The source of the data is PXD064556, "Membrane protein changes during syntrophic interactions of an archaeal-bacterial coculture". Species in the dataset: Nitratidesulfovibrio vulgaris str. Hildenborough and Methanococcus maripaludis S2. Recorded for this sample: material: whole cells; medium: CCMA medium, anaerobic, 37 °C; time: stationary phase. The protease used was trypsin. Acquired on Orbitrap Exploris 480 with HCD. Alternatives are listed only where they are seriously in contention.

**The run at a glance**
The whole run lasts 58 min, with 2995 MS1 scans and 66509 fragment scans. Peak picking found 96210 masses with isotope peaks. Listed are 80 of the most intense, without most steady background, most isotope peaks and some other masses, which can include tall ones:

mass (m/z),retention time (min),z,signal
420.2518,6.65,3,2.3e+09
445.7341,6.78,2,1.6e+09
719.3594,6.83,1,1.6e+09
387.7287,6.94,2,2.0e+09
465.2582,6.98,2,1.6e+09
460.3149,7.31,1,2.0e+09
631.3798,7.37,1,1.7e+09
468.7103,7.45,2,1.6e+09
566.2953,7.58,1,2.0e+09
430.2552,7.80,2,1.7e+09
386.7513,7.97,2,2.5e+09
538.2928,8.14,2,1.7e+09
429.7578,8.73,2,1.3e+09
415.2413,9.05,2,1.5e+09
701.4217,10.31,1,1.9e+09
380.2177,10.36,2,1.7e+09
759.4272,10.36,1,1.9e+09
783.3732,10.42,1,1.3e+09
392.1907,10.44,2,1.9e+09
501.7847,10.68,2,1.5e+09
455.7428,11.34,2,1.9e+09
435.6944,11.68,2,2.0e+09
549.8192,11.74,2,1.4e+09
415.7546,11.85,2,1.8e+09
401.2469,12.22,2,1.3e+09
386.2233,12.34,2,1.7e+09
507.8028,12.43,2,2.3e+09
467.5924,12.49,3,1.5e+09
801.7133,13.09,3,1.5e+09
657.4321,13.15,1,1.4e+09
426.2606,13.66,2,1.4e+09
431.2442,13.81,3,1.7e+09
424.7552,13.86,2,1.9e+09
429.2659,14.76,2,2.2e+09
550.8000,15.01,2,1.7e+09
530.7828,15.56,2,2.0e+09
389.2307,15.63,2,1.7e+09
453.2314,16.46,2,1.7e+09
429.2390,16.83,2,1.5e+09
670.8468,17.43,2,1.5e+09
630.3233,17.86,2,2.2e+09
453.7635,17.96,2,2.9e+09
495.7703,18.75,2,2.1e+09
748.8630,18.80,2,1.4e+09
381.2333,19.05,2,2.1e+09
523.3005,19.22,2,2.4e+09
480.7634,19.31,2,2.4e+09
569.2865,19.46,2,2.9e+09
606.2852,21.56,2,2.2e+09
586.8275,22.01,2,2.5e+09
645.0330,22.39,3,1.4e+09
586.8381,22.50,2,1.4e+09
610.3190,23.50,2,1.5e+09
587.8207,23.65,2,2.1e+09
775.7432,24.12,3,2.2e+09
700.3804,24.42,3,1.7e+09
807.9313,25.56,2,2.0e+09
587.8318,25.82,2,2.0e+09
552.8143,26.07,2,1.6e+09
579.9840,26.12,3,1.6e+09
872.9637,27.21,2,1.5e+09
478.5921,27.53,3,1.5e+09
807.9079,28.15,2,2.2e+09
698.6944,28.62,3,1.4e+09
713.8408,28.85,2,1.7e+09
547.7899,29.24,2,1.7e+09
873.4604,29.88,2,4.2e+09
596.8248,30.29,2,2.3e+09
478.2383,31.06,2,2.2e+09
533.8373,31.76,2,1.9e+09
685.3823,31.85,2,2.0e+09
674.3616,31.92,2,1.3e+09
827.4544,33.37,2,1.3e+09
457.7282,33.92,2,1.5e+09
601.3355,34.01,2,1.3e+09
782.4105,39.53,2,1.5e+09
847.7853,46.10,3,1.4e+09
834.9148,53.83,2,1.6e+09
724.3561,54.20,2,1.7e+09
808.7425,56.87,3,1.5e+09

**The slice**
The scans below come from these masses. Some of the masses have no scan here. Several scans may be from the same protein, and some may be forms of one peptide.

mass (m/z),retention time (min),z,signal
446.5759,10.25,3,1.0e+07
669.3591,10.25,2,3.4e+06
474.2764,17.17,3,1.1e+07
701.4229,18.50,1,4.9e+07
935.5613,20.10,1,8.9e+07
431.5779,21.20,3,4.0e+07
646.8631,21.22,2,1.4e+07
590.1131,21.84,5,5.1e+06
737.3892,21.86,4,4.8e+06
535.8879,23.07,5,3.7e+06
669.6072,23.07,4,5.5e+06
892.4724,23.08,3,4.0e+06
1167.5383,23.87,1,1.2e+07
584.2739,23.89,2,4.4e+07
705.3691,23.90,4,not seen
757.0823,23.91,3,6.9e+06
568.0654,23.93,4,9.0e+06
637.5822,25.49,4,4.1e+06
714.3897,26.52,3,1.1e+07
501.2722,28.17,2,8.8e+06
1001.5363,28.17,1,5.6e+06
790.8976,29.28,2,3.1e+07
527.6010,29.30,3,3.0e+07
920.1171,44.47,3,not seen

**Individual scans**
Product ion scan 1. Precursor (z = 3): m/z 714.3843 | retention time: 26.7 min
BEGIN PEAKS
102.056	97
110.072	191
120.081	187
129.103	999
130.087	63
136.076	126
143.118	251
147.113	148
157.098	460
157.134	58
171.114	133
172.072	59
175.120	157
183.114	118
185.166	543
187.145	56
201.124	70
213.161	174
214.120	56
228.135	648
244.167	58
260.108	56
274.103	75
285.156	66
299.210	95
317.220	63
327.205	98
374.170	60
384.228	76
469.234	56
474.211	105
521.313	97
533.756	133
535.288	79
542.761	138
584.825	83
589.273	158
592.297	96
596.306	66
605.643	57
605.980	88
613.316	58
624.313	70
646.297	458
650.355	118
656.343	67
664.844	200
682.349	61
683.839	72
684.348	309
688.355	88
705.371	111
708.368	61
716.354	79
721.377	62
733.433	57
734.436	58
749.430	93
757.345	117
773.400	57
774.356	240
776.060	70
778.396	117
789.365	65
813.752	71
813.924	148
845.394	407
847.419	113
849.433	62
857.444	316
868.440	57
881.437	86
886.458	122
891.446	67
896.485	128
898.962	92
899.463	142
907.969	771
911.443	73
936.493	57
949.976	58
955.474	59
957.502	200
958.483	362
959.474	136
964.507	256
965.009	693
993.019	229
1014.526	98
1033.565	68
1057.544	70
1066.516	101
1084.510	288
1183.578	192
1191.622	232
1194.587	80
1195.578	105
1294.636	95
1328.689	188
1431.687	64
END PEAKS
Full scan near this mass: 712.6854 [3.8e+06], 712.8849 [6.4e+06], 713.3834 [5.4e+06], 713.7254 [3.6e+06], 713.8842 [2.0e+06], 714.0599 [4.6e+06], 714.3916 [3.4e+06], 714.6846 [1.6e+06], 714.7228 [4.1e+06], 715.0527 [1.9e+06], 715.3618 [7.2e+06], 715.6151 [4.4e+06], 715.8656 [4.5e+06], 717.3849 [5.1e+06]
Peak annotations: 147.113 (y_1), 317.220 (y_3), 521.313 (y_5), 650.355 (y_6), 749.430 (y_7), 896.485 (y_8), 1033.565 (y_9), 1191.622 (y_11), 596.306 (y_11²⁺), 1328.689 (y_12), 664.844 (y_12²⁺), 721.377 (y_13²⁺), 778.396 (y_14²⁺), 813.924 (y_15²⁺), 857.444 (y_16²⁺), 907.969 (y_17²⁺), 957.502 (y_18²⁺), 993.019 (y_19²⁺), 157.098 (b_2), 228.135 (b_3), 327.205 (b_4), 130.087 (y_1-NH3), 299.210 (y_3-H2O), 898.962 (y_17-H2O²⁺), 899.463 (y_17-NH3²⁺), 682.349 (b_8-H2O), 688.355 (b_14-NH3²⁺), 129.103 (a_2), 708.368 (parent-H2O³⁺), 143.118 (internal-VA-CO), 171.114 (internal-VA), 183.114 (internal-VT-H2O), 201.124 (internal-VT), 374.170 (internal-TSAN), 102.056 (immonium E), 110.072 (immonium H), 120.081 (immonium F)
Match: GVAVTSANIHGTHFVEGFGIK
Est. probability: 99%

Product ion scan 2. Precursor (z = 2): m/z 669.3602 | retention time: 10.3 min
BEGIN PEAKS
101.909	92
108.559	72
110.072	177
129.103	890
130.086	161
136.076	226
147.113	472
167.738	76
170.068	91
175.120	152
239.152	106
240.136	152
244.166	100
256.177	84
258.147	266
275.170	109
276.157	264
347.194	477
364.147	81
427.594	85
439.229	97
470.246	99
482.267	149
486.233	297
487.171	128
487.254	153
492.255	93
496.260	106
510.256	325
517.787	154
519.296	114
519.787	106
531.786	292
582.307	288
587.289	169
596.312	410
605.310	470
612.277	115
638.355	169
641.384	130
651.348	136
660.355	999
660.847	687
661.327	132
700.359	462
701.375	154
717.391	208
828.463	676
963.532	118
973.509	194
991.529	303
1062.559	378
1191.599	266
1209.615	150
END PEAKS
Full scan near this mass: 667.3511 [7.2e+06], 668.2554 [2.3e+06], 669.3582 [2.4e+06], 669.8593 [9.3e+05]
Peak annotations: 147.113 (y_1), 276.157 (y_2), 347.194 (y_3), 510.256 (y_4), 638.355 (y_5), 256.177 (b_2), 486.233 (b_4), 587.289 (b_5), 700.359 (b_6), 828.463 (b_7), 991.529 (b_8), 496.260 (b_8²⁺), 1062.559 (b_9), 531.786 (b_9²⁺), 1191.599 (b_10), 596.312 (b_10²⁺), 129.103 (y_1-H2O), 130.086 (y_1-NH3), 258.147 (y_2-H2O), 492.255 (y_4-H2O), 239.152 (b_2-NH3), 973.509 (b_8-H2O), 487.254 (b_8-H2O²⁺), 963.532 (a_8), 660.355 (parent-H2O²⁺), 660.847 (parent-NH3²⁺), 136.076 (immonium Y)
Match: VRDDTLKYAEK
Est. probability: 99%

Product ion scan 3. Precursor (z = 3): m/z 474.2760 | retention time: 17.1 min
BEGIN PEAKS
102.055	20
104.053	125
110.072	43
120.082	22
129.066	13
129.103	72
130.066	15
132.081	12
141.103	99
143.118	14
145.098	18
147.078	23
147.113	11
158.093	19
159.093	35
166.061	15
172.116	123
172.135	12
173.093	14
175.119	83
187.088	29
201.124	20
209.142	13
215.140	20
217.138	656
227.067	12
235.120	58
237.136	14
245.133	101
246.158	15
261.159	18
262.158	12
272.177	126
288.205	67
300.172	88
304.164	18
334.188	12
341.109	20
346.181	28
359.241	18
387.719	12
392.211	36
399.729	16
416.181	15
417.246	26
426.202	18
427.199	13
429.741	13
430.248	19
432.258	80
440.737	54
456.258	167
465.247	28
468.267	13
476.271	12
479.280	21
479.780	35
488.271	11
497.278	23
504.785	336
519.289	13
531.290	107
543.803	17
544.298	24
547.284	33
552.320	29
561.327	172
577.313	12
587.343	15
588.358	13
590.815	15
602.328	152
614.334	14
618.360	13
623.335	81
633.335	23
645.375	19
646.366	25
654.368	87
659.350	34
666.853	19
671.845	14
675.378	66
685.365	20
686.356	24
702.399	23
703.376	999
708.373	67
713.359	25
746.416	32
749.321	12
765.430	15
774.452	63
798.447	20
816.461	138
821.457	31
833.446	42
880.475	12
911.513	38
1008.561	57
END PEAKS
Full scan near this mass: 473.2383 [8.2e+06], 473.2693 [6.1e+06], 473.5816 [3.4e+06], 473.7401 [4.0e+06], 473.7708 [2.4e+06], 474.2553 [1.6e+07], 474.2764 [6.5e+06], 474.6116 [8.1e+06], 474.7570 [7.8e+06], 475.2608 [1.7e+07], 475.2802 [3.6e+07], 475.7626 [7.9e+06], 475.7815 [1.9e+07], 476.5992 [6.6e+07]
Peak annotations: 147.113 (y_1), 432.258 (y_3), 547.284 (y_4), 675.378 (y_5), 774.452 (y_6), 911.513 (y_7), 456.258 (y_7²⁺), 1008.561 (y_8), 504.785 (y_8²⁺), 561.327 (y_9²⁺), 654.368 (y_10²⁺), 300.172 (b_2), 129.103 (y_1-H2O), 552.320 (y_9-H2O²⁺), 272.177 (a_2), 468.267 (parent-H2O³⁺), 334.188 (internal-PHV), 577.313 (internal-PHVKD), 102.055 (immonium E), 110.072 (immonium H), 159.093 (immonium W)
Match: LWLPHVKDERK
Est. probability: 99%
Apparently also in the isolation window: MITANEIR [z=2] - 175.119 (y_1), 245.133 (b_2), 288.205 (y_2), 346.181 (b_3), 417.246 (y_3), 531.290 (y_4), 602.328 (y_5), 703.376 (y_6), 816.461 (y_7)

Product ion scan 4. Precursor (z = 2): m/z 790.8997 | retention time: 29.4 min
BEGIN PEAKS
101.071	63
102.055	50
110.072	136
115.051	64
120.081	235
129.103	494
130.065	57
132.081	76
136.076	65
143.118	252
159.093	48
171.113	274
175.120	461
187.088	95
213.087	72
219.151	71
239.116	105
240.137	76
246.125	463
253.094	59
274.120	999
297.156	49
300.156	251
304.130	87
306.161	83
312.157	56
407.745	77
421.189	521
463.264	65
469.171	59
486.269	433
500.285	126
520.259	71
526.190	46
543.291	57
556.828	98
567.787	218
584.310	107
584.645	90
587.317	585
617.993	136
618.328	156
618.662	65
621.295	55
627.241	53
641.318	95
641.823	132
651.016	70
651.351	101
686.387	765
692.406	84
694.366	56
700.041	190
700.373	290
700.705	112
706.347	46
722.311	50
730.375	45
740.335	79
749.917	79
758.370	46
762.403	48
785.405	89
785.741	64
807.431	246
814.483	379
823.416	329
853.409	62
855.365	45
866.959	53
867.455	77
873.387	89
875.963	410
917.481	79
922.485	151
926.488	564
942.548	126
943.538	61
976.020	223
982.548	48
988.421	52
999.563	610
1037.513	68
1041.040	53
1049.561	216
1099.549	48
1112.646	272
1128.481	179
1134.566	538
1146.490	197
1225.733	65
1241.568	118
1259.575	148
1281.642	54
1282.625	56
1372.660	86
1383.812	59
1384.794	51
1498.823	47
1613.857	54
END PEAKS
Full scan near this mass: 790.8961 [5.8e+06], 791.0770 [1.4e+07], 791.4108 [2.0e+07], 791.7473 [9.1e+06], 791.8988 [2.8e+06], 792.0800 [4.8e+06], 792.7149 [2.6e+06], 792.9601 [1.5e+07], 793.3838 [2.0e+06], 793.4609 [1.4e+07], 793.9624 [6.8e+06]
Peak annotations: 175.120 (y_1), 306.161 (y_2), 823.416 (y_6), 922.485 (y_7), 1037.513 (y_8), 1134.566 (y_9), 567.787 (y_9²⁺), 1281.642 (y_10), 641.318 (y_10²⁺), 171.113 (b_2), 300.156 (b_3), 758.370 (b_7), 143.118 (a_2), 730.375 (a_7), 102.055 (immonium E), 120.081 (immonium F), 136.076 (immonium Y), 641.823 (y_10²⁺ M+1)
Match: GIEFPDVPKYEMR
Est. probability: 99%
Apparently also in the isolation window: SWFVTHDDGTILGQKVTPVDR [z=3] - 274.120 (b_2), 421.189 (b_3), 486.269 (y_4), 520.259 (b_4), 587.317 (y_5), 686.387 (y_6), 814.483 (y_7), 873.387 (b_7), 988.421 (b_8), 999.563 (y_9), 1112.646 (y_10), 1146.490 (b_10), 1225.733 (y_11), 1259.575 (b_11), 1372.660 (b_12), 1498.823 (y_14), 1613.857 (y_15)

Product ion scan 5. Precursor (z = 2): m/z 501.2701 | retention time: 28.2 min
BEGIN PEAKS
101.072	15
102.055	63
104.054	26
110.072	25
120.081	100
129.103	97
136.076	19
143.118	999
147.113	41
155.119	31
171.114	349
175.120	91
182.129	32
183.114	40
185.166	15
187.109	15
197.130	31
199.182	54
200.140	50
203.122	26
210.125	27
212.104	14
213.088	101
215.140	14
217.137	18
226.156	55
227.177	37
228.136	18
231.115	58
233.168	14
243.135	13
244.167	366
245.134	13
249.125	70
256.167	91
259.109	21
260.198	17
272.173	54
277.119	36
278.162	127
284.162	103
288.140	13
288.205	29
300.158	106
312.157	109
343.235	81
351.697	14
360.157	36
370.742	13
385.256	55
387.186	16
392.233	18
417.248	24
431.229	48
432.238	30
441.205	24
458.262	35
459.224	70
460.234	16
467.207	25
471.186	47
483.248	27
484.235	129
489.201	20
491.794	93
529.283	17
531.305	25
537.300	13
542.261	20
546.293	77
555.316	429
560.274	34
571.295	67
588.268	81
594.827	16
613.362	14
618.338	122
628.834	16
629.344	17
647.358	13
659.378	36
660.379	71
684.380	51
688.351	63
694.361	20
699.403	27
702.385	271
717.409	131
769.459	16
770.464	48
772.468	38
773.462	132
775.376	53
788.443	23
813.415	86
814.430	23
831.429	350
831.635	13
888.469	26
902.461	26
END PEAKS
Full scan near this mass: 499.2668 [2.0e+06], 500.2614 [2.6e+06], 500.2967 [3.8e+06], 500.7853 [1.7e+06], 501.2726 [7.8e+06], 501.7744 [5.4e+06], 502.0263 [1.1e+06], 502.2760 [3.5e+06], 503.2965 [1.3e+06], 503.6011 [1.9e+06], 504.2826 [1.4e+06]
Compared with scan 4, the neutral mass is about 579.26 Da lighter. Recurring here: that scan's b_2 and b_3. Shifted by that mass, divided by the ion's charge: scan 4's y_7 to 343.235 (y_3 here), y_8 to 458.262 (y_4 here), y_9 to 555.316 (y_5 here), y_9²⁺ to 278.162 (y_5²⁺ here), y_10 to 702.385 (y_6 here).
Peak annotations: 147.113 (y_1), 244.167 (y_2), 343.235 (y_3), 458.262 (y_4), 555.316 (y_5), 278.162 (y_5²⁺), 702.385 (y_6), 351.697 (y_6²⁺), 831.429 (y_7), 171.114 (b_2), 300.158 (b_3), 129.103 (y_1-H2O), 226.156 (y_2-H2O), 537.300 (y_5-H2O), 684.380 (y_6-H2O), 813.415 (y_7-H2O), 143.118 (a_2), 197.130 (internal-VP), 213.088 (internal-PD), 215.140 (internal-IE-CO), 243.135 (internal-IE), 249.125 (internal-EF-CO), 259.109 (internal-EF-H2O), 277.119 (internal-EF), 312.157 (internal-PDV), 360.157 (internal-FPD), 459.224 (internal-FPDV), 489.201 (internal-EFPD), 102.055 (immonium E), 120.081 (immonium F)
Match: GIEFPDVPK
Est. probability: 99%

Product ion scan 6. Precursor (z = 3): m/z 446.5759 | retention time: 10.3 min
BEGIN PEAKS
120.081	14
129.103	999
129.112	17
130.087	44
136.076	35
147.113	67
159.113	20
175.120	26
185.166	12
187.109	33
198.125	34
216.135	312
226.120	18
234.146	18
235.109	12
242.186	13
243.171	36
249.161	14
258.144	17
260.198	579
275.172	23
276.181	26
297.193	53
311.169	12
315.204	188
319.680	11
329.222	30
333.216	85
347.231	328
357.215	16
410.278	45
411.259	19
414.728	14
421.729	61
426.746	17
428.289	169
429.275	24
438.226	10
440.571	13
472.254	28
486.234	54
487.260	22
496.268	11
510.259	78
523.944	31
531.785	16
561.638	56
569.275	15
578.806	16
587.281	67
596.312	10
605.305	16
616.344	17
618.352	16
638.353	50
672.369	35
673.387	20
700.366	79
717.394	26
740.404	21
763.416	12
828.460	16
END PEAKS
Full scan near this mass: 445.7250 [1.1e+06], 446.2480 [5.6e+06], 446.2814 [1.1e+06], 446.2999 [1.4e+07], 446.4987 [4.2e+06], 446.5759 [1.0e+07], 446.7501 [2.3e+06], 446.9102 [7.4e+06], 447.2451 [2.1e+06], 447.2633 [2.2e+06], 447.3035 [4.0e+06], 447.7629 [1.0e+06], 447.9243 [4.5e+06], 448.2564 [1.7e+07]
The same neutral mass as scan 2, in a different charge state and at about the same time. Recurring here: scan 2's b_6, b_7, b_8²⁺, b_9²⁺, b_10²⁺, y_1, y_4 and y_5.
Peak annotations: 147.113 (y_1), 510.259 (y_4), 638.353 (y_5), 319.680 (y_5²⁺), 426.746 (y_7²⁺), 486.234 (b_4), 587.281 (b_5), 700.366 (b_6), 828.460 (b_7), 496.268 (b_8²⁺), 531.785 (b_9²⁺), 596.312 (b_10²⁺), 129.103 (y_1-H2O), 130.087 (y_1-NH3), 258.144 (y_2-H2O), 311.169 (y_5-NH3²⁺), 120.081 (b_2-NH3²⁺), 235.109 (b_4-NH3²⁺), 569.275 (b_5-H2O), 487.260 (b_8-H2O²⁺), 672.369 (a_6), 440.571 (parent-H2O³⁺), 136.076 (immonium Y)
Match: VRDDTLKYAEK
Est. probability: 99%

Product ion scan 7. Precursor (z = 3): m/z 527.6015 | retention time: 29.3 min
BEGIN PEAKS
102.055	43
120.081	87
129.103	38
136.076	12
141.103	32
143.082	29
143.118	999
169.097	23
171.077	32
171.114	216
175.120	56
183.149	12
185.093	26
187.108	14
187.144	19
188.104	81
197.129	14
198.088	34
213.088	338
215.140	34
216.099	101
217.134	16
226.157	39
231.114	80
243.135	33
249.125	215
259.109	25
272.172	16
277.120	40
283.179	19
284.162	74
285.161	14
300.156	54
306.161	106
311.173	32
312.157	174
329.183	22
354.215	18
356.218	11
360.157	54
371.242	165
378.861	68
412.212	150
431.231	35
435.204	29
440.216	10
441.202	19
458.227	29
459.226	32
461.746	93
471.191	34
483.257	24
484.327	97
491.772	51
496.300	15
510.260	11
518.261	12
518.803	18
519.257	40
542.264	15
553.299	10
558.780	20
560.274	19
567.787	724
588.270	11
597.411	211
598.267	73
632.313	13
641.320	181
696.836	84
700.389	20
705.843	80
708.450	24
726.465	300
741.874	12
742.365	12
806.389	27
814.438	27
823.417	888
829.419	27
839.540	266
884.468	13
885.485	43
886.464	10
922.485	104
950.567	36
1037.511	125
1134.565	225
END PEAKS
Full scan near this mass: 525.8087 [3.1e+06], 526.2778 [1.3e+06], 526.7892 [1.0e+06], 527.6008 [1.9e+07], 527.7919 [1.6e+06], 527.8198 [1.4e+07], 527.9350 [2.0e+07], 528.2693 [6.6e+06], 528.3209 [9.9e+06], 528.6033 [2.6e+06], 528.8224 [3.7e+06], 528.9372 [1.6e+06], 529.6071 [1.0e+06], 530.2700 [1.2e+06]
Same neutral mass as scan 4, in a different charge state and at about the same time. Recurring here: that scan's y_1, y_2, y_6, y_7, y_8, y_9, y_9²⁺ and y_10²⁺.
Peak annotations: 175.120 (y_1), 306.161 (y_2), 435.204 (y_3), 598.267 (y_4), 823.417 (y_6), 412.212 (y_6²⁺), 922.485 (y_7), 461.746 (y_7²⁺), 1037.511 (y_8), 519.257 (y_8²⁺), 1134.565 (y_9), 567.787 (y_9²⁺), 641.320 (y_10²⁺), 705.843 (y_11²⁺), 171.114 (b_2), 300.156 (b_3), 806.389 (y_6-NH3), 510.260 (y_8-H2O²⁺), 558.780 (y_9-H2O²⁺), 632.313 (y_10-H2O²⁺), 696.836 (y_11-H2O²⁺), 483.257 (b_9-H2O²⁺), 143.118 (a_2), 185.093 (internal-PD-CO), 197.129 (internal-VP), 213.088 (internal-PD), 215.140 (internal-IE-CO), 226.157 (internal-PK), 243.135 (internal-IE), 249.125 (internal-EF-CO), 259.109 (internal-EF-H2O), 277.120 (internal-EF), 312.157 (internal-PDV), 360.157 (internal-FPD), 459.226 (internal-FPDV), 518.261 (internal-PKYE), 102.055 (immonium E), 120.081 (immonium F), 136.076 (immonium Y)
Match: GIEFPDVPKYEMR
Est. probability: 99%
Apparently also in the isolation window: NTLELIPVR [z=2] - 216.099 (b_2), 329.183 (b_3), 371.242 (y_3), 458.227 (b_4), 484.327 (y_4), 597.411 (y_5), 839.540 (y_7)

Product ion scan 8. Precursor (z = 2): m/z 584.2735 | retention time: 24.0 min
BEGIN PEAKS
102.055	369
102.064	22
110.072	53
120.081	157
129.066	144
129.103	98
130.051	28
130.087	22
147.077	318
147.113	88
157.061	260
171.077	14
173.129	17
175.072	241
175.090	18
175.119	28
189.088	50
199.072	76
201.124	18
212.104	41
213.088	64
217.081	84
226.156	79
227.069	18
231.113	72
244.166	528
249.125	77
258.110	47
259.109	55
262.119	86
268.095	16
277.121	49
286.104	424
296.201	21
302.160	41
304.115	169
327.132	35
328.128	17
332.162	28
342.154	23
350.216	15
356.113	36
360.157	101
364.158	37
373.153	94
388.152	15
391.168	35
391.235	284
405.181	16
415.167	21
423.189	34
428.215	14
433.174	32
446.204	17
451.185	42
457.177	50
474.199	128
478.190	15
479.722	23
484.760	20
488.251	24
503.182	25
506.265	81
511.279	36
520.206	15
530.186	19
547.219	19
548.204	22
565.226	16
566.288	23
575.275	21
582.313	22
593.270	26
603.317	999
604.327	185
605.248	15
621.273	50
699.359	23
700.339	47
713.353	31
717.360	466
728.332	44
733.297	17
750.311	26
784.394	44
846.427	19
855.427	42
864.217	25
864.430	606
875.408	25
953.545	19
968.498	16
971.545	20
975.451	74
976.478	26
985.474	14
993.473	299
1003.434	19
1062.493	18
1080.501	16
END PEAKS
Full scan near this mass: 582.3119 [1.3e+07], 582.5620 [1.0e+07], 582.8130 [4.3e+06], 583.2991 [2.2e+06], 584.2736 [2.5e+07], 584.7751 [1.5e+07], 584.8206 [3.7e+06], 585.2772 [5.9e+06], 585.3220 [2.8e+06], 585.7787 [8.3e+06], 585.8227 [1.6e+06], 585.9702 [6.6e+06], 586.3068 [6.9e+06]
Peak annotations: 147.113 (y_1), 244.166 (y_2), 391.235 (y_3), 506.265 (y_4), 603.317 (y_5), 302.160 (y_5²⁺), 717.360 (y_6), 864.430 (y_7), 993.473 (y_8), 1080.501 (y_9), 175.072 (b_2), 304.115 (b_3), 451.185 (b_4), 565.226 (b_5), 129.103 (y_1-H2O), 130.087 (y_1-NH3), 226.156 (y_2-H2O), 488.251 (y_4-H2O), 700.339 (y_6-NH3), 1062.493 (y_9-H2O), 157.061 (b_2-H2O), 286.104 (b_3-H2O), 433.174 (b_4-H2O), 547.219 (b_5-H2O), 548.204 (b_5-NH3), 147.077 (a_2), 423.189 (a_4), 189.088 (internal-SE-CO), 199.072 (internal-SE-H2O), 212.104 (internal-NP), 213.088 (internal-PD), 217.081 (internal-SE), 249.125 (internal-EF-CO), 259.109 (internal-EF-H2O), 262.119 (internal-FN), 277.121 (internal-EF), 327.132 (internal-NPD), 360.157 (internal-PDF), 474.199 (internal-FNPD), 102.055 (immonium E), 120.081 (immonium F)
Match: SSEFNPDFPK
Est. probability: 99%
Apparently also in the isolation window: LSIAAMAHAAGR [z=2] - 175.119 (y_1), 201.124 (b_2), 511.279 (y_5), 582.313 (y_6), 713.353 (y_7), 784.394 (y_8), 855.427 (y_9)

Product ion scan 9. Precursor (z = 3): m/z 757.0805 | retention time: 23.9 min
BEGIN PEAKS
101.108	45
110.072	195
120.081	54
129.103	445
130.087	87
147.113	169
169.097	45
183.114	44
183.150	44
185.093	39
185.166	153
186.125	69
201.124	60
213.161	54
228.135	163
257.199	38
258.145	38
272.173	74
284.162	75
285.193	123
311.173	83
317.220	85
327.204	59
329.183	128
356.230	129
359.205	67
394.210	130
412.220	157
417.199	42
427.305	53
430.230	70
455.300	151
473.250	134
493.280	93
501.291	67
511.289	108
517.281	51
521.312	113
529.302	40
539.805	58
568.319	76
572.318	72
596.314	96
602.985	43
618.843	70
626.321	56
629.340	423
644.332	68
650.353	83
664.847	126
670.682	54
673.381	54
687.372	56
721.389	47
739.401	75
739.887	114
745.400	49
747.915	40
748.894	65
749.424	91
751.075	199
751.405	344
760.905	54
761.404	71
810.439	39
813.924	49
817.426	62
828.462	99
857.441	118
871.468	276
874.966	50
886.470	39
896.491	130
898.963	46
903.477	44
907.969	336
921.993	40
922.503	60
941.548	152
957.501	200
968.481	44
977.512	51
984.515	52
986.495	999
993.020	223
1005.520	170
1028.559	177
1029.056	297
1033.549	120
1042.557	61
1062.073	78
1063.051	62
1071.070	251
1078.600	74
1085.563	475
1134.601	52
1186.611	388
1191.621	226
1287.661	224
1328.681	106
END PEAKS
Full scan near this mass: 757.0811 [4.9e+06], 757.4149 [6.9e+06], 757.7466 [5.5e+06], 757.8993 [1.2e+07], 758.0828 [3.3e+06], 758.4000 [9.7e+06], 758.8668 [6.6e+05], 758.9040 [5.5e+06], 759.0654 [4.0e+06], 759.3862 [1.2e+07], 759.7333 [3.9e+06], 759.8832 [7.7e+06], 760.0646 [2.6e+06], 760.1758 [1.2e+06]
Against scan 1, this peptide measures about 128.09 Da heavier. The peaks in common include that scan's y_12, y_12²⁺, y_13²⁺, y_15²⁺, y_16²⁺, y_17²⁺, y_18²⁺ and y_19²⁺. Moved by the same mass: scan 1's b_2 to 285.193 (b_3 here), b_3 to 356.230 (b_4 here), b_4 to 455.300 (b_5 here).
Peak annotations: 147.113 (y_1), 317.220 (y_3), 521.312 (y_5), 650.353 (y_6), 749.424 (y_7), 896.491 (y_8), 1033.549 (y_9), 517.281 (y_9²⁺), 1134.601 (y_10), 1191.621 (y_11), 596.314 (y_11²⁺), 1328.681 (y_12), 664.847 (y_12²⁺), 721.389 (y_13²⁺), 813.924 (y_15²⁺), 857.441 (y_16²⁺), 907.969 (y_17²⁺), 957.501 (y_18²⁺), 993.020 (y_19²⁺), 1042.557 (y_20²⁺), 1071.070 (y_21²⁺), 186.125 (b_2), 285.193 (b_3), 356.230 (b_4), 455.300 (b_5), 828.462 (b_9), 941.548 (b_10), 1078.600 (b_11), 539.805 (b_11²⁺), 568.319 (b_12²⁺), 618.843 (b_13²⁺), 687.372 (b_14²⁺), 760.905 (b_15²⁺), 810.439 (b_16²⁺), 874.966 (b_17²⁺), 903.477 (b_18²⁺), 1005.520 (b_20²⁺), 1062.073 (b_21²⁺), 129.103 (y_1-H2O), 130.087 (y_1-NH3), 898.963 (y_17-H2O²⁺), 984.515 (y_19-NH3²⁺), 169.097 (b_2-NH3), 101.108 (a_1), 257.199 (a_3), 427.305 (a_5), 751.075 (parent-H2O³⁺), 751.405 (parent-NH3³⁺), 183.114 (internal-VT-H2O), 201.124 (internal-VT), 228.135 (internal-NI), 327.204 (internal-GVAV), 110.072 (immonium H), 120.081 (immonium F), 761.404 (b_15²⁺ M+1)
Match: KGVAVTSANIHGTHFVEGFGIK
Est. probability: 99%

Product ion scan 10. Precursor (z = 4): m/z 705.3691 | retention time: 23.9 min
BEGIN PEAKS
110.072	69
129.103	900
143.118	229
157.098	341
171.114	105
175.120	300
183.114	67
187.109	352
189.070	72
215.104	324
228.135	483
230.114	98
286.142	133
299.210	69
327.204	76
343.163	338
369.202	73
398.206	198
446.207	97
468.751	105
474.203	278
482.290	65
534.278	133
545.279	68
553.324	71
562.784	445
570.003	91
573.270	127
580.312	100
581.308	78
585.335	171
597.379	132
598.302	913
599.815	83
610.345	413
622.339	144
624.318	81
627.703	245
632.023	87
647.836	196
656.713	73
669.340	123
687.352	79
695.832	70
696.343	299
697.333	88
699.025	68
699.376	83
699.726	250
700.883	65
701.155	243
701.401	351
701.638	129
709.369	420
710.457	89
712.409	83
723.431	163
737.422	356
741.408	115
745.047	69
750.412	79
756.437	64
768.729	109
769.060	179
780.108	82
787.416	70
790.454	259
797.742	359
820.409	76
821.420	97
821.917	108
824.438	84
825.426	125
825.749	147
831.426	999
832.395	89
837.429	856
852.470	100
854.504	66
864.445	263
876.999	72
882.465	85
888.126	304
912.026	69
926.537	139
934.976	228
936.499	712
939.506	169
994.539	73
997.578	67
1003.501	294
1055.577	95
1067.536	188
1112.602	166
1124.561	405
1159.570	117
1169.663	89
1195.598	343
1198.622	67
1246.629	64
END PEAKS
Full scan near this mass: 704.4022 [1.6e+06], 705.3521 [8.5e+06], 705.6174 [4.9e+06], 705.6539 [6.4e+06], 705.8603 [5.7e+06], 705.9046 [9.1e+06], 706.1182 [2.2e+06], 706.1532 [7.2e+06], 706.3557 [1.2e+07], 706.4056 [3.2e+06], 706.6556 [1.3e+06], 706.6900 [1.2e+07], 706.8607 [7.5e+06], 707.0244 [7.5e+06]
Compared with scan 1, this peptide measures about 677.32 Da heavier. Recurring here: that scan's b_2, b_3 and b_4. Shifted by that mass, divided by the ion's charge: scan 1's y_1 to 824.438 (y_6 here), y_3 to 994.539 (y_8 here), y_5 to 1198.622 (y_10 here), y_11²⁺ to 934.976 (y_16²⁺ here), y_12²⁺ to 1003.501 (y_17²⁺ here).
Peak annotations: 175.120 (y_1), 581.308 (y_4), 696.343 (y_5), 824.438 (y_6), 994.539 (y_8), 1198.622 (y_10), 599.815 (y_10²⁺), 787.416 (y_13²⁺), 934.976 (y_16²⁺), 1003.501 (y_17²⁺), 669.340 (y_17³⁺), 745.047 (y_19³⁺), 768.729 (y_20³⁺), 797.742 (y_21³⁺), 1246.629 (y_22²⁺), 831.426 (y_22³⁺), 864.445 (y_23³⁺), 888.126 (y_24³⁺), 157.098 (b_2), 228.135 (b_3), 327.204 (b_4), 1124.561 (y_9-NH3), 562.784 (y_9-NH3²⁺), 129.103 (a_2), 299.210 (a_4), 286.142 (internal-VEG), 110.072 (immonium H), 769.060 (y_20³⁺ M+1)
Match: GVAVTSANIHGTHFVEGFGIKDYKDR
Est. probability: 99%

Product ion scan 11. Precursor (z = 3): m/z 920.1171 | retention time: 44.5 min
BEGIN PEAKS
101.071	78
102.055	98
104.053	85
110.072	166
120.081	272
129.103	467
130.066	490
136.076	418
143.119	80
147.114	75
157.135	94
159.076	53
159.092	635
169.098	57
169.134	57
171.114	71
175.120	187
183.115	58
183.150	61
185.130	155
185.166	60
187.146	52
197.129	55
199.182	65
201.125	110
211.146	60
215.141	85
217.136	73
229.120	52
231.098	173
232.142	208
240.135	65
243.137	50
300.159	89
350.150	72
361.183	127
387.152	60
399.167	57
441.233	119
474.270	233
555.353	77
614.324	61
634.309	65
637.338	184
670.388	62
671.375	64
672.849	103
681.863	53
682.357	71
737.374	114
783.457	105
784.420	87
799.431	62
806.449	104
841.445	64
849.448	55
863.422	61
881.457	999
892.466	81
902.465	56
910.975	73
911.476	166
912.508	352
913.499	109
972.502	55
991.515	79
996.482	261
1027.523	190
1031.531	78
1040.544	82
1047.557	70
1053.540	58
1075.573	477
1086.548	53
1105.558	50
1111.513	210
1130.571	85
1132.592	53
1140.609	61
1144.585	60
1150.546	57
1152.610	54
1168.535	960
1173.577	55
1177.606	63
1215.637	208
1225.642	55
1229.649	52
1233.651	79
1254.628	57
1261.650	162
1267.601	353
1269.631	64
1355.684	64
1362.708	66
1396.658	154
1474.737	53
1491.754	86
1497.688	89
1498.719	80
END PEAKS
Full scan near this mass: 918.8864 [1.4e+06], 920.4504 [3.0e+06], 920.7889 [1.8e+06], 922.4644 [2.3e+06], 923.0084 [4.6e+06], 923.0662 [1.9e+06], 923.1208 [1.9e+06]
Peak annotations: 175.120 (y_1), 232.142 (y_2), 361.183 (y_3), 474.270 (y_4), 637.338 (y_5), 881.457 (y_7), 441.233 (y_7²⁺), 996.482 (y_8), 1111.513 (y_9), 1168.535 (y_10), 1267.601 (y_11), 634.309 (y_11²⁺), 1396.658 (y_12), 1497.688 (y_13), 185.130 (b_2), 555.353 (b_5), 670.388 (b_6), 783.457 (b_7), 912.508 (b_8), 1075.573 (b_9), 1261.650 (b_10), 1362.708 (b_11), 681.863 (b_11²⁺), 1491.754 (b_12), 1150.546 (y_19-NH3²⁺), 672.849 (b_11-H2O²⁺), 1474.737 (b_12-NH3), 737.374 (b_12-H2O²⁺), 157.135 (a_2), 1233.651 (a_10), 201.125 (internal-LD-CO), 215.141 (internal-LE-CO), 229.120 (internal-LD), 231.098 (internal-TE), 243.137 (internal-LE), 300.159 (internal-LEG), 350.150 (internal-YW), 387.152 (internal-VGDD), 102.055 (immonium E), 120.081 (immonium F), 136.076 (immonium Y), 159.092 (immonium W)
Match: LAEKLDLEYWTEVGDDPFYLEGR
Est. probability: 99%

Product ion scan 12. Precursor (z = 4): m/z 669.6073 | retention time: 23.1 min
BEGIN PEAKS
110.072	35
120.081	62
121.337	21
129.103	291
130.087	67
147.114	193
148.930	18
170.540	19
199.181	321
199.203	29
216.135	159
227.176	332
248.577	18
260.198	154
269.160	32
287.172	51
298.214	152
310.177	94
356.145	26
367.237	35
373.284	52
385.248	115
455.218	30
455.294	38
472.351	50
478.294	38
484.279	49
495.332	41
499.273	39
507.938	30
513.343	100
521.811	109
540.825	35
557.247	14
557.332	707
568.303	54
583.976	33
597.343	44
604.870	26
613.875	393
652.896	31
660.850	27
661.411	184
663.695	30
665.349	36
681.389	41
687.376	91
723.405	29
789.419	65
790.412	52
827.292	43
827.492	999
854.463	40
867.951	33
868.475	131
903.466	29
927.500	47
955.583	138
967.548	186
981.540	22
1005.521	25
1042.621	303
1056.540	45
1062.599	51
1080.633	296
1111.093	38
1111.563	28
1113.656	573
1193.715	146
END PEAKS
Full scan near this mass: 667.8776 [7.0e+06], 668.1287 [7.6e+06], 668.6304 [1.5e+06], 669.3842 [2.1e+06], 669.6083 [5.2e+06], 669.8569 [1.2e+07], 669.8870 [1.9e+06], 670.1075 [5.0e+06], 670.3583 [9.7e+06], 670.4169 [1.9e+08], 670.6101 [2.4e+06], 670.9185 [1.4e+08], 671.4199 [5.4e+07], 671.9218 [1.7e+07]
Compared with scan 9, this peptide measures about 406.18 Da heavier. Shared peaks include that scan's b_5, b_14²⁺, b_18²⁺, b_20²⁺ and y_1. Shifted by that mass, divided by the ion's charge: that scan's y_3 to 723.405 (y_6 here), y_5 to 927.500 (y_8 here), y_6 to 1056.540 (y_9 here), y_12²⁺ to 867.951 (y_15²⁺ here).
Peak annotations: 147.114 (y_1), 310.177 (y_2), 723.405 (y_6), 927.500 (y_8), 1056.540 (y_9), 867.951 (y_15²⁺), 455.294 (b_5), 687.376 (b_14²⁺), 903.466 (b_18²⁺), 1005.521 (b_20²⁺), 789.419 (b_23³⁺), 129.103 (y_1-H2O), 130.087 (y_1-NH3), 790.412 (y_14-H2O²⁺), 665.349 (parent-NH3⁴⁺), 110.072 (immonium H), 120.081 (immonium F)
Match: KGVAVTSANIHGTHFVEGFGIKDYK
Est. probability: 90%
Apparently also in the isolation window: LLASKPEEVLLK [z=2] - 227.176 (b_2), 260.198 (y_2), 298.214 (b_3), 373.284 (y_3), 385.248 (b_4), 472.351 (y_4), 513.343 (b_5), 827.492 (y_7), 955.583 (y_8), 967.548 (b_9), 1042.621 (y_9), 1080.633 (b_10), 1113.656 (y_10), 1193.715 (b_11)

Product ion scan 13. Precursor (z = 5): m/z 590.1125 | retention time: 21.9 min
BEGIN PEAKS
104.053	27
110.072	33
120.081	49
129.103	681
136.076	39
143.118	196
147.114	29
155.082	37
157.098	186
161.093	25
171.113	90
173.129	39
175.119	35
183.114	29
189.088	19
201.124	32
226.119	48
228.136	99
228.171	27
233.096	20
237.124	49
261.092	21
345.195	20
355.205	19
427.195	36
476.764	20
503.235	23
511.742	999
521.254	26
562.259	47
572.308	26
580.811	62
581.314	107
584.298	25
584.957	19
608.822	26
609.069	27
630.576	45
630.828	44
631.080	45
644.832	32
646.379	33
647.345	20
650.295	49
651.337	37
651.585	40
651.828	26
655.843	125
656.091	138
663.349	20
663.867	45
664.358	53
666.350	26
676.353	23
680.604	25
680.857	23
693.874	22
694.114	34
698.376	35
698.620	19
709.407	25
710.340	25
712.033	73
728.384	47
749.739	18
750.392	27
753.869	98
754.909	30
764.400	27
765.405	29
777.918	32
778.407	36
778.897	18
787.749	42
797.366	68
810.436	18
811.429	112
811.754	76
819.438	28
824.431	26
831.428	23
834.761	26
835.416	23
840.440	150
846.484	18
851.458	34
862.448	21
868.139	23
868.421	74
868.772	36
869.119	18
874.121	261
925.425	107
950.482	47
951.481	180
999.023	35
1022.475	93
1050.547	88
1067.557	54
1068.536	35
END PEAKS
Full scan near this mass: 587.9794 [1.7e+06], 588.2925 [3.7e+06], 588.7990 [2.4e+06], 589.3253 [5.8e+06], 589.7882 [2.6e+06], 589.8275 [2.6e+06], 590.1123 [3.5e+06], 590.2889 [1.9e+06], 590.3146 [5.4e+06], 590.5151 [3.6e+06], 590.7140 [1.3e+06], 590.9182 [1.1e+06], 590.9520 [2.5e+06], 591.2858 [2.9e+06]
Relative to scan 10, the neutral mass is about 128.08 Da heavier. The peaks in common include scan 10's b_2 and b_3. Shifted by that mass, divided by the ion's charge: scan 10's y_5 to 824.431 (y_6 here), y_10²⁺ to 663.867 (y_11²⁺ here), y_13²⁺ to 851.458 (y_14²⁺ here), y_16²⁺ to 999.023 (y_17²⁺ here), y_17²⁺ to 1067.557 (y_18²⁺ here).
Peak annotations: 147.114 (y_1), 709.407 (y_5), 355.205 (y_5²⁺), 824.431 (y_6), 476.764 (y_7²⁺), 663.867 (y_11²⁺), 728.384 (y_12²⁺), 777.918 (y_13²⁺), 851.458 (y_14²⁺), 647.345 (y_16³⁺), 999.023 (y_17²⁺), 666.350 (y_17³⁺), 1067.557 (y_18²⁺), 712.033 (y_18³⁺), 749.739 (y_19³⁺), 787.749 (y_20³⁺), 811.429 (y_21³⁺), 840.440 (y_22³⁺), 874.121 (y_23³⁺), 157.098 (b_2), 228.136 (b_3), 129.103 (a_2), 110.072 (immonium H), 120.081 (immonium F), 136.076 (immonium Y)
Match: GVAVTSANIHGTHFVEGFGIKDYKDRK
Est. probability: 99%
Apparently also in the isolation window: GVPGAFEQSMR [z=2] - 175.119 (y_1), 521.254 (y_4), 650.295 (y_5), 797.366 (y_6), 925.425 (y_8), 1022.475 (y_9)

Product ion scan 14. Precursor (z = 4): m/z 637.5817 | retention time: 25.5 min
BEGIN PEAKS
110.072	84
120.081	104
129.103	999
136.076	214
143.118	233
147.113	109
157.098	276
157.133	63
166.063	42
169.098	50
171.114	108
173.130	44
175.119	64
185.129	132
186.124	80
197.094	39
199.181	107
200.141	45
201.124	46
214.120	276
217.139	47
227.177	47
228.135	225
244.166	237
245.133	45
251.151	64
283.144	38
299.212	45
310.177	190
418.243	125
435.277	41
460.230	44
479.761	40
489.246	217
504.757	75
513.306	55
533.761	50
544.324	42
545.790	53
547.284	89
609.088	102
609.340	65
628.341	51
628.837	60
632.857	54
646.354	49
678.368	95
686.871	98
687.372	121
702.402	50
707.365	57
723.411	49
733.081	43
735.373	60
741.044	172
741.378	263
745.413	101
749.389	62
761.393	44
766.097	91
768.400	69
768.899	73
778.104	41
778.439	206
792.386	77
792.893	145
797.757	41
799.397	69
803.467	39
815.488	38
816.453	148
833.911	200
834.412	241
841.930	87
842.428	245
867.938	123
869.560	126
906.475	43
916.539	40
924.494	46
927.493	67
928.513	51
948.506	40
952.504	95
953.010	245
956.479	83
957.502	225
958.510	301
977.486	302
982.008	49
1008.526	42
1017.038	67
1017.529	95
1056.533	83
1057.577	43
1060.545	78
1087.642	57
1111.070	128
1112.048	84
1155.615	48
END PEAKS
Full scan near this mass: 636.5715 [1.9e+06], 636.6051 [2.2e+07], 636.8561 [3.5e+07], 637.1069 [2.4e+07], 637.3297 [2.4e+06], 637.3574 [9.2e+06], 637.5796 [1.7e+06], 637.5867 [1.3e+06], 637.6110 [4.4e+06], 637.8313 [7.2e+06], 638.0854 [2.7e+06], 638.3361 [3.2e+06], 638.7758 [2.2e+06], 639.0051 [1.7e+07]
Relative to scan 12, this peptide measures about 128.10 Da lighter. The peaks in common include that scan's y_1, y_2, y_6, y_8, y_9 and y_15²⁺.
Peak annotations: 147.113 (y_1), 310.177 (y_2), 723.411 (y_6), 927.493 (y_8), 1056.533 (y_9), 1155.615 (y_10), 799.397 (y_14²⁺), 867.938 (y_15²⁺), 924.494 (y_16²⁺), 1017.038 (y_18²⁺), 1060.545 (y_19²⁺), 707.365 (y_19³⁺), 1111.070 (y_20²⁺), 741.044 (y_20³⁺), 797.757 (y_22³⁺), 157.098 (b_2), 228.135 (b_3), 1008.526 (y_18-NH3²⁺), 545.790 (b_12-H2O²⁺), 129.103 (a_2), 200.141 (a_3), 299.212 (internal-GIK), 110.072 (immonium H), 120.081 (immonium F), 136.076 (immonium Y), 741.378 (y_20³⁺ M+1)
Match: GVAVTSANIHGTHFVEGFGIKDYK
Est. probability: 99%
Apparently also in the isolation window: VNVSIKPSALYSQAKPVDVEGSVR [z=4] - 175.119 (y_1), 214.120 (b_2), 418.243 (y_4), 513.306 (b_5), 547.284 (y_5), 646.354 (y_6), 957.502 (y_9)

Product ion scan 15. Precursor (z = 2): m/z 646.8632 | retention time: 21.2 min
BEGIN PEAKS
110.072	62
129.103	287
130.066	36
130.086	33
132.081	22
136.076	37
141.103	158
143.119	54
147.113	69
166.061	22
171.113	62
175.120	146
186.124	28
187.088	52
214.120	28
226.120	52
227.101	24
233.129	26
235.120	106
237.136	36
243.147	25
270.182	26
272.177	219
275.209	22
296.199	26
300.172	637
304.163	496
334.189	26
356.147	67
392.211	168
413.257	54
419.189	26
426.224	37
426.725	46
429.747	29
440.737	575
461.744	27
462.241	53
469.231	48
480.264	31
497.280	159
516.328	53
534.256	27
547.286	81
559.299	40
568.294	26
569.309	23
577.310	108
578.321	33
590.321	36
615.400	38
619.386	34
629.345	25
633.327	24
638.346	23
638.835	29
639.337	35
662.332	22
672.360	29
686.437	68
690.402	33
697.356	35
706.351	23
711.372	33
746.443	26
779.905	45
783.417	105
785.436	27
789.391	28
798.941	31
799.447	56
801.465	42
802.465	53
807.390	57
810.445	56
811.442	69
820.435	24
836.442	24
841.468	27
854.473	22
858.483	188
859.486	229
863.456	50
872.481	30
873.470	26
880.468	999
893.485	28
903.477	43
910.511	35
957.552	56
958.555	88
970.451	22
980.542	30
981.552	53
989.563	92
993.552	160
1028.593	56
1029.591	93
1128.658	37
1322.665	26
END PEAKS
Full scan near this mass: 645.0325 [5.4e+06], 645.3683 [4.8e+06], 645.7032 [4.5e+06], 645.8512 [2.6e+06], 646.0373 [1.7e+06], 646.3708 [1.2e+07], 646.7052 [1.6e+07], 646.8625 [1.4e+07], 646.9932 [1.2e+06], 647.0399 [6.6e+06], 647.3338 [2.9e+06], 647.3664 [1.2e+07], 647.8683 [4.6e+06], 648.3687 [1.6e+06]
Against scan 3, this peptide measures about 128.09 Da lighter. The peaks in common include scan 3's b_2. Moved by the same mass, divided by the ion's charge: scan 3's y_3 to 304.163 (y_2 here), y_4 to 419.189 (y_3 here), y_5 to 547.286 (y_4 here), y_7 to 783.417 (y_6 here), y_7²⁺ to 392.211 (y_6²⁺ here).
Peak annotations: 175.120 (y_1), 304.163 (y_2), 419.189 (y_3), 547.286 (y_4), 783.417 (y_6), 392.211 (y_6²⁺), 880.468 (y_7), 440.737 (y_7²⁺), 993.552 (y_8), 497.280 (y_8²⁺), 590.321 (y_9²⁺), 300.172 (b_2), 413.257 (b_3), 746.443 (b_6), 989.563 (b_8), 272.177 (a_2), 638.346 (parent-NH3²⁺), 235.120 (internal-PH), 237.136 (internal-HV), 334.189 (internal-PHV), 577.310 (internal-PHVKD), 706.351 (internal-PHVKDE), 110.072 (immonium H)
Match: LWLPHVKDER
Est. probability: 99%
Apparently also in the isolation window: KDEIVSISPYSSASEAQK [z=3] - 147.113 (y_1), 633.327 (y_6), 672.360 (b_6), 807.390 (y_8), 872.481 (b_8), 970.451 (y_9)

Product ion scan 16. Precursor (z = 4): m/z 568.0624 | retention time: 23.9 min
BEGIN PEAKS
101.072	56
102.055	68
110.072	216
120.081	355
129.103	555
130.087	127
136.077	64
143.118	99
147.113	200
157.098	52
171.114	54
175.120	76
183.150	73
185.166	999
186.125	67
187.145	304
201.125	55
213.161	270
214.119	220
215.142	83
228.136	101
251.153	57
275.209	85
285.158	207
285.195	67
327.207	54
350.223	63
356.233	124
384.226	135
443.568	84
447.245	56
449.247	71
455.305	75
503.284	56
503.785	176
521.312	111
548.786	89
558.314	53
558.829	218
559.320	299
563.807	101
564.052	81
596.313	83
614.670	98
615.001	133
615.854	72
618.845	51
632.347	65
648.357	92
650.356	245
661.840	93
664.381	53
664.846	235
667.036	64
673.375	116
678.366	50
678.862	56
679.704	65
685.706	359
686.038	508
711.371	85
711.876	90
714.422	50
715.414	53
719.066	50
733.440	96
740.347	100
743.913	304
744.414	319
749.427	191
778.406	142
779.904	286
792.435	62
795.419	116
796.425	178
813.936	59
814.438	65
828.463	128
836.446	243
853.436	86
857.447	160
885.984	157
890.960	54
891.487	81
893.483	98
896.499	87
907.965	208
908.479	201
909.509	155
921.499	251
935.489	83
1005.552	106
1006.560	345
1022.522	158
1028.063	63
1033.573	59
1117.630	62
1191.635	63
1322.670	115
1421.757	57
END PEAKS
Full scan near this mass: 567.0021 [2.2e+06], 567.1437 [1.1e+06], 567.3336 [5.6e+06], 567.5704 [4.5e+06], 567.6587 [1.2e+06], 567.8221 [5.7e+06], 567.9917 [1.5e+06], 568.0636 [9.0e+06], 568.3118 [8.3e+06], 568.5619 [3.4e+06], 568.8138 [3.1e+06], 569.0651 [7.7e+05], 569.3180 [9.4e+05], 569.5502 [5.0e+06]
Same neutral mass as scan 9, in a different charge state and at about the same time. The peaks in common include scan 9's y_7, y_8, y_11, y_11²⁺, y_12²⁺, y_15²⁺, y_16²⁺ and y_17²⁺.
Peak annotations: 147.113 (y_1), 521.312 (y_5), 650.356 (y_6), 749.427 (y_7), 896.499 (y_8), 1033.573 (y_9), 1191.635 (y_11), 596.313 (y_11²⁺), 664.846 (y_12²⁺), 443.568 (y_12³⁺), 778.406 (y_14²⁺), 813.936 (y_15²⁺), 857.447 (y_16²⁺), 907.965 (y_17²⁺), 186.125 (b_2), 285.195 (b_3), 356.233 (b_4), 455.305 (b_5), 714.422 (b_8), 828.463 (b_9), 618.845 (b_13²⁺), 129.103 (y_1-H2O), 130.087 (y_1-NH3), 632.347 (y_6-H2O), 1117.630 (b_12-H2O), 559.320 (b_12-H2O²⁺), 678.366 (b_14-H2O²⁺), 678.862 (b_14-NH3²⁺), 563.807 (parent-NH3⁴⁺), 228.136 (internal-GVA), 327.207 (internal-GVAV), 102.055 (immonium E), 110.072 (immonium H), 120.081 (immonium F), 814.438 (y_15²⁺ M+1)
Match: KGVAVTSANIHGTHFVEGFGIK
Est. probability: 99%

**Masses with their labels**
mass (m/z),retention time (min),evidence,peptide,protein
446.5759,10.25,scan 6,VRDDTLKYAEK,serS
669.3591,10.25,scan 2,VRDDTLKYAEK,serS
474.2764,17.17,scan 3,LWLPHVKDERK,serS
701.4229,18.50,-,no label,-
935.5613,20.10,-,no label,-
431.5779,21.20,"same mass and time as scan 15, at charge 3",LWLPHVKDER,serS
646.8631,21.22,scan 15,LWLPHVKDER,serS
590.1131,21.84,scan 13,GVAVTSANIHGTHFVEGFGIKDYKDRK,serS
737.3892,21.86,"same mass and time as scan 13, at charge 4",GVAVTSANIHGTHFVEGFGIKDYKDRK,serS
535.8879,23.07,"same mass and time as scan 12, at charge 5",KGVAVTSANIHGTHFVEGFGIKDYK,serS
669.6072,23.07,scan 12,KGVAVTSANIHGTHFVEGFGIKDYK,serS
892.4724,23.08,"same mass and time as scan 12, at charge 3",KGVAVTSANIHGTHFVEGFGIKDYK,serS
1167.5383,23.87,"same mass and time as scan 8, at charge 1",SSEFNPDFPK,hdrC1
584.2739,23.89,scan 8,SSEFNPDFPK,hdrC1
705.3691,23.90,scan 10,GVAVTSANIHGTHFVEGFGIKDYKDR,serS
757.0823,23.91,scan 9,KGVAVTSANIHGTHFVEGFGIK,serS
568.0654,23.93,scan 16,KGVAVTSANIHGTHFVEGFGIK,serS
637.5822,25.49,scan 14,GVAVTSANIHGTHFVEGFGIKDYK,serS
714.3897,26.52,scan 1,GVAVTSANIHGTHFVEGFGIK,serS
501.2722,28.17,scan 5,GIEFPDVPK,serS
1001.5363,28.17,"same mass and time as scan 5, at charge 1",GIEFPDVPK,serS
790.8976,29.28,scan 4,GIEFPDVPKYEMR,serS
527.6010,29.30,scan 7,GIEFPDVPKYEMR,serS
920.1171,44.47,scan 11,LAEKLDLEYWTEVGDDPFYLEGR,serS

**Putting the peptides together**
- Scans 1, 2, 3, 4, 5, 6, 7, 9, 10, 11, 12, 13, 14, 15 and 16: 12 peptides of Type-2 serine--tRNA ligase (serS, O30520, Methanococcus maripaludis). These scans cover residues 376-409 and 415-465 of its 514 residues.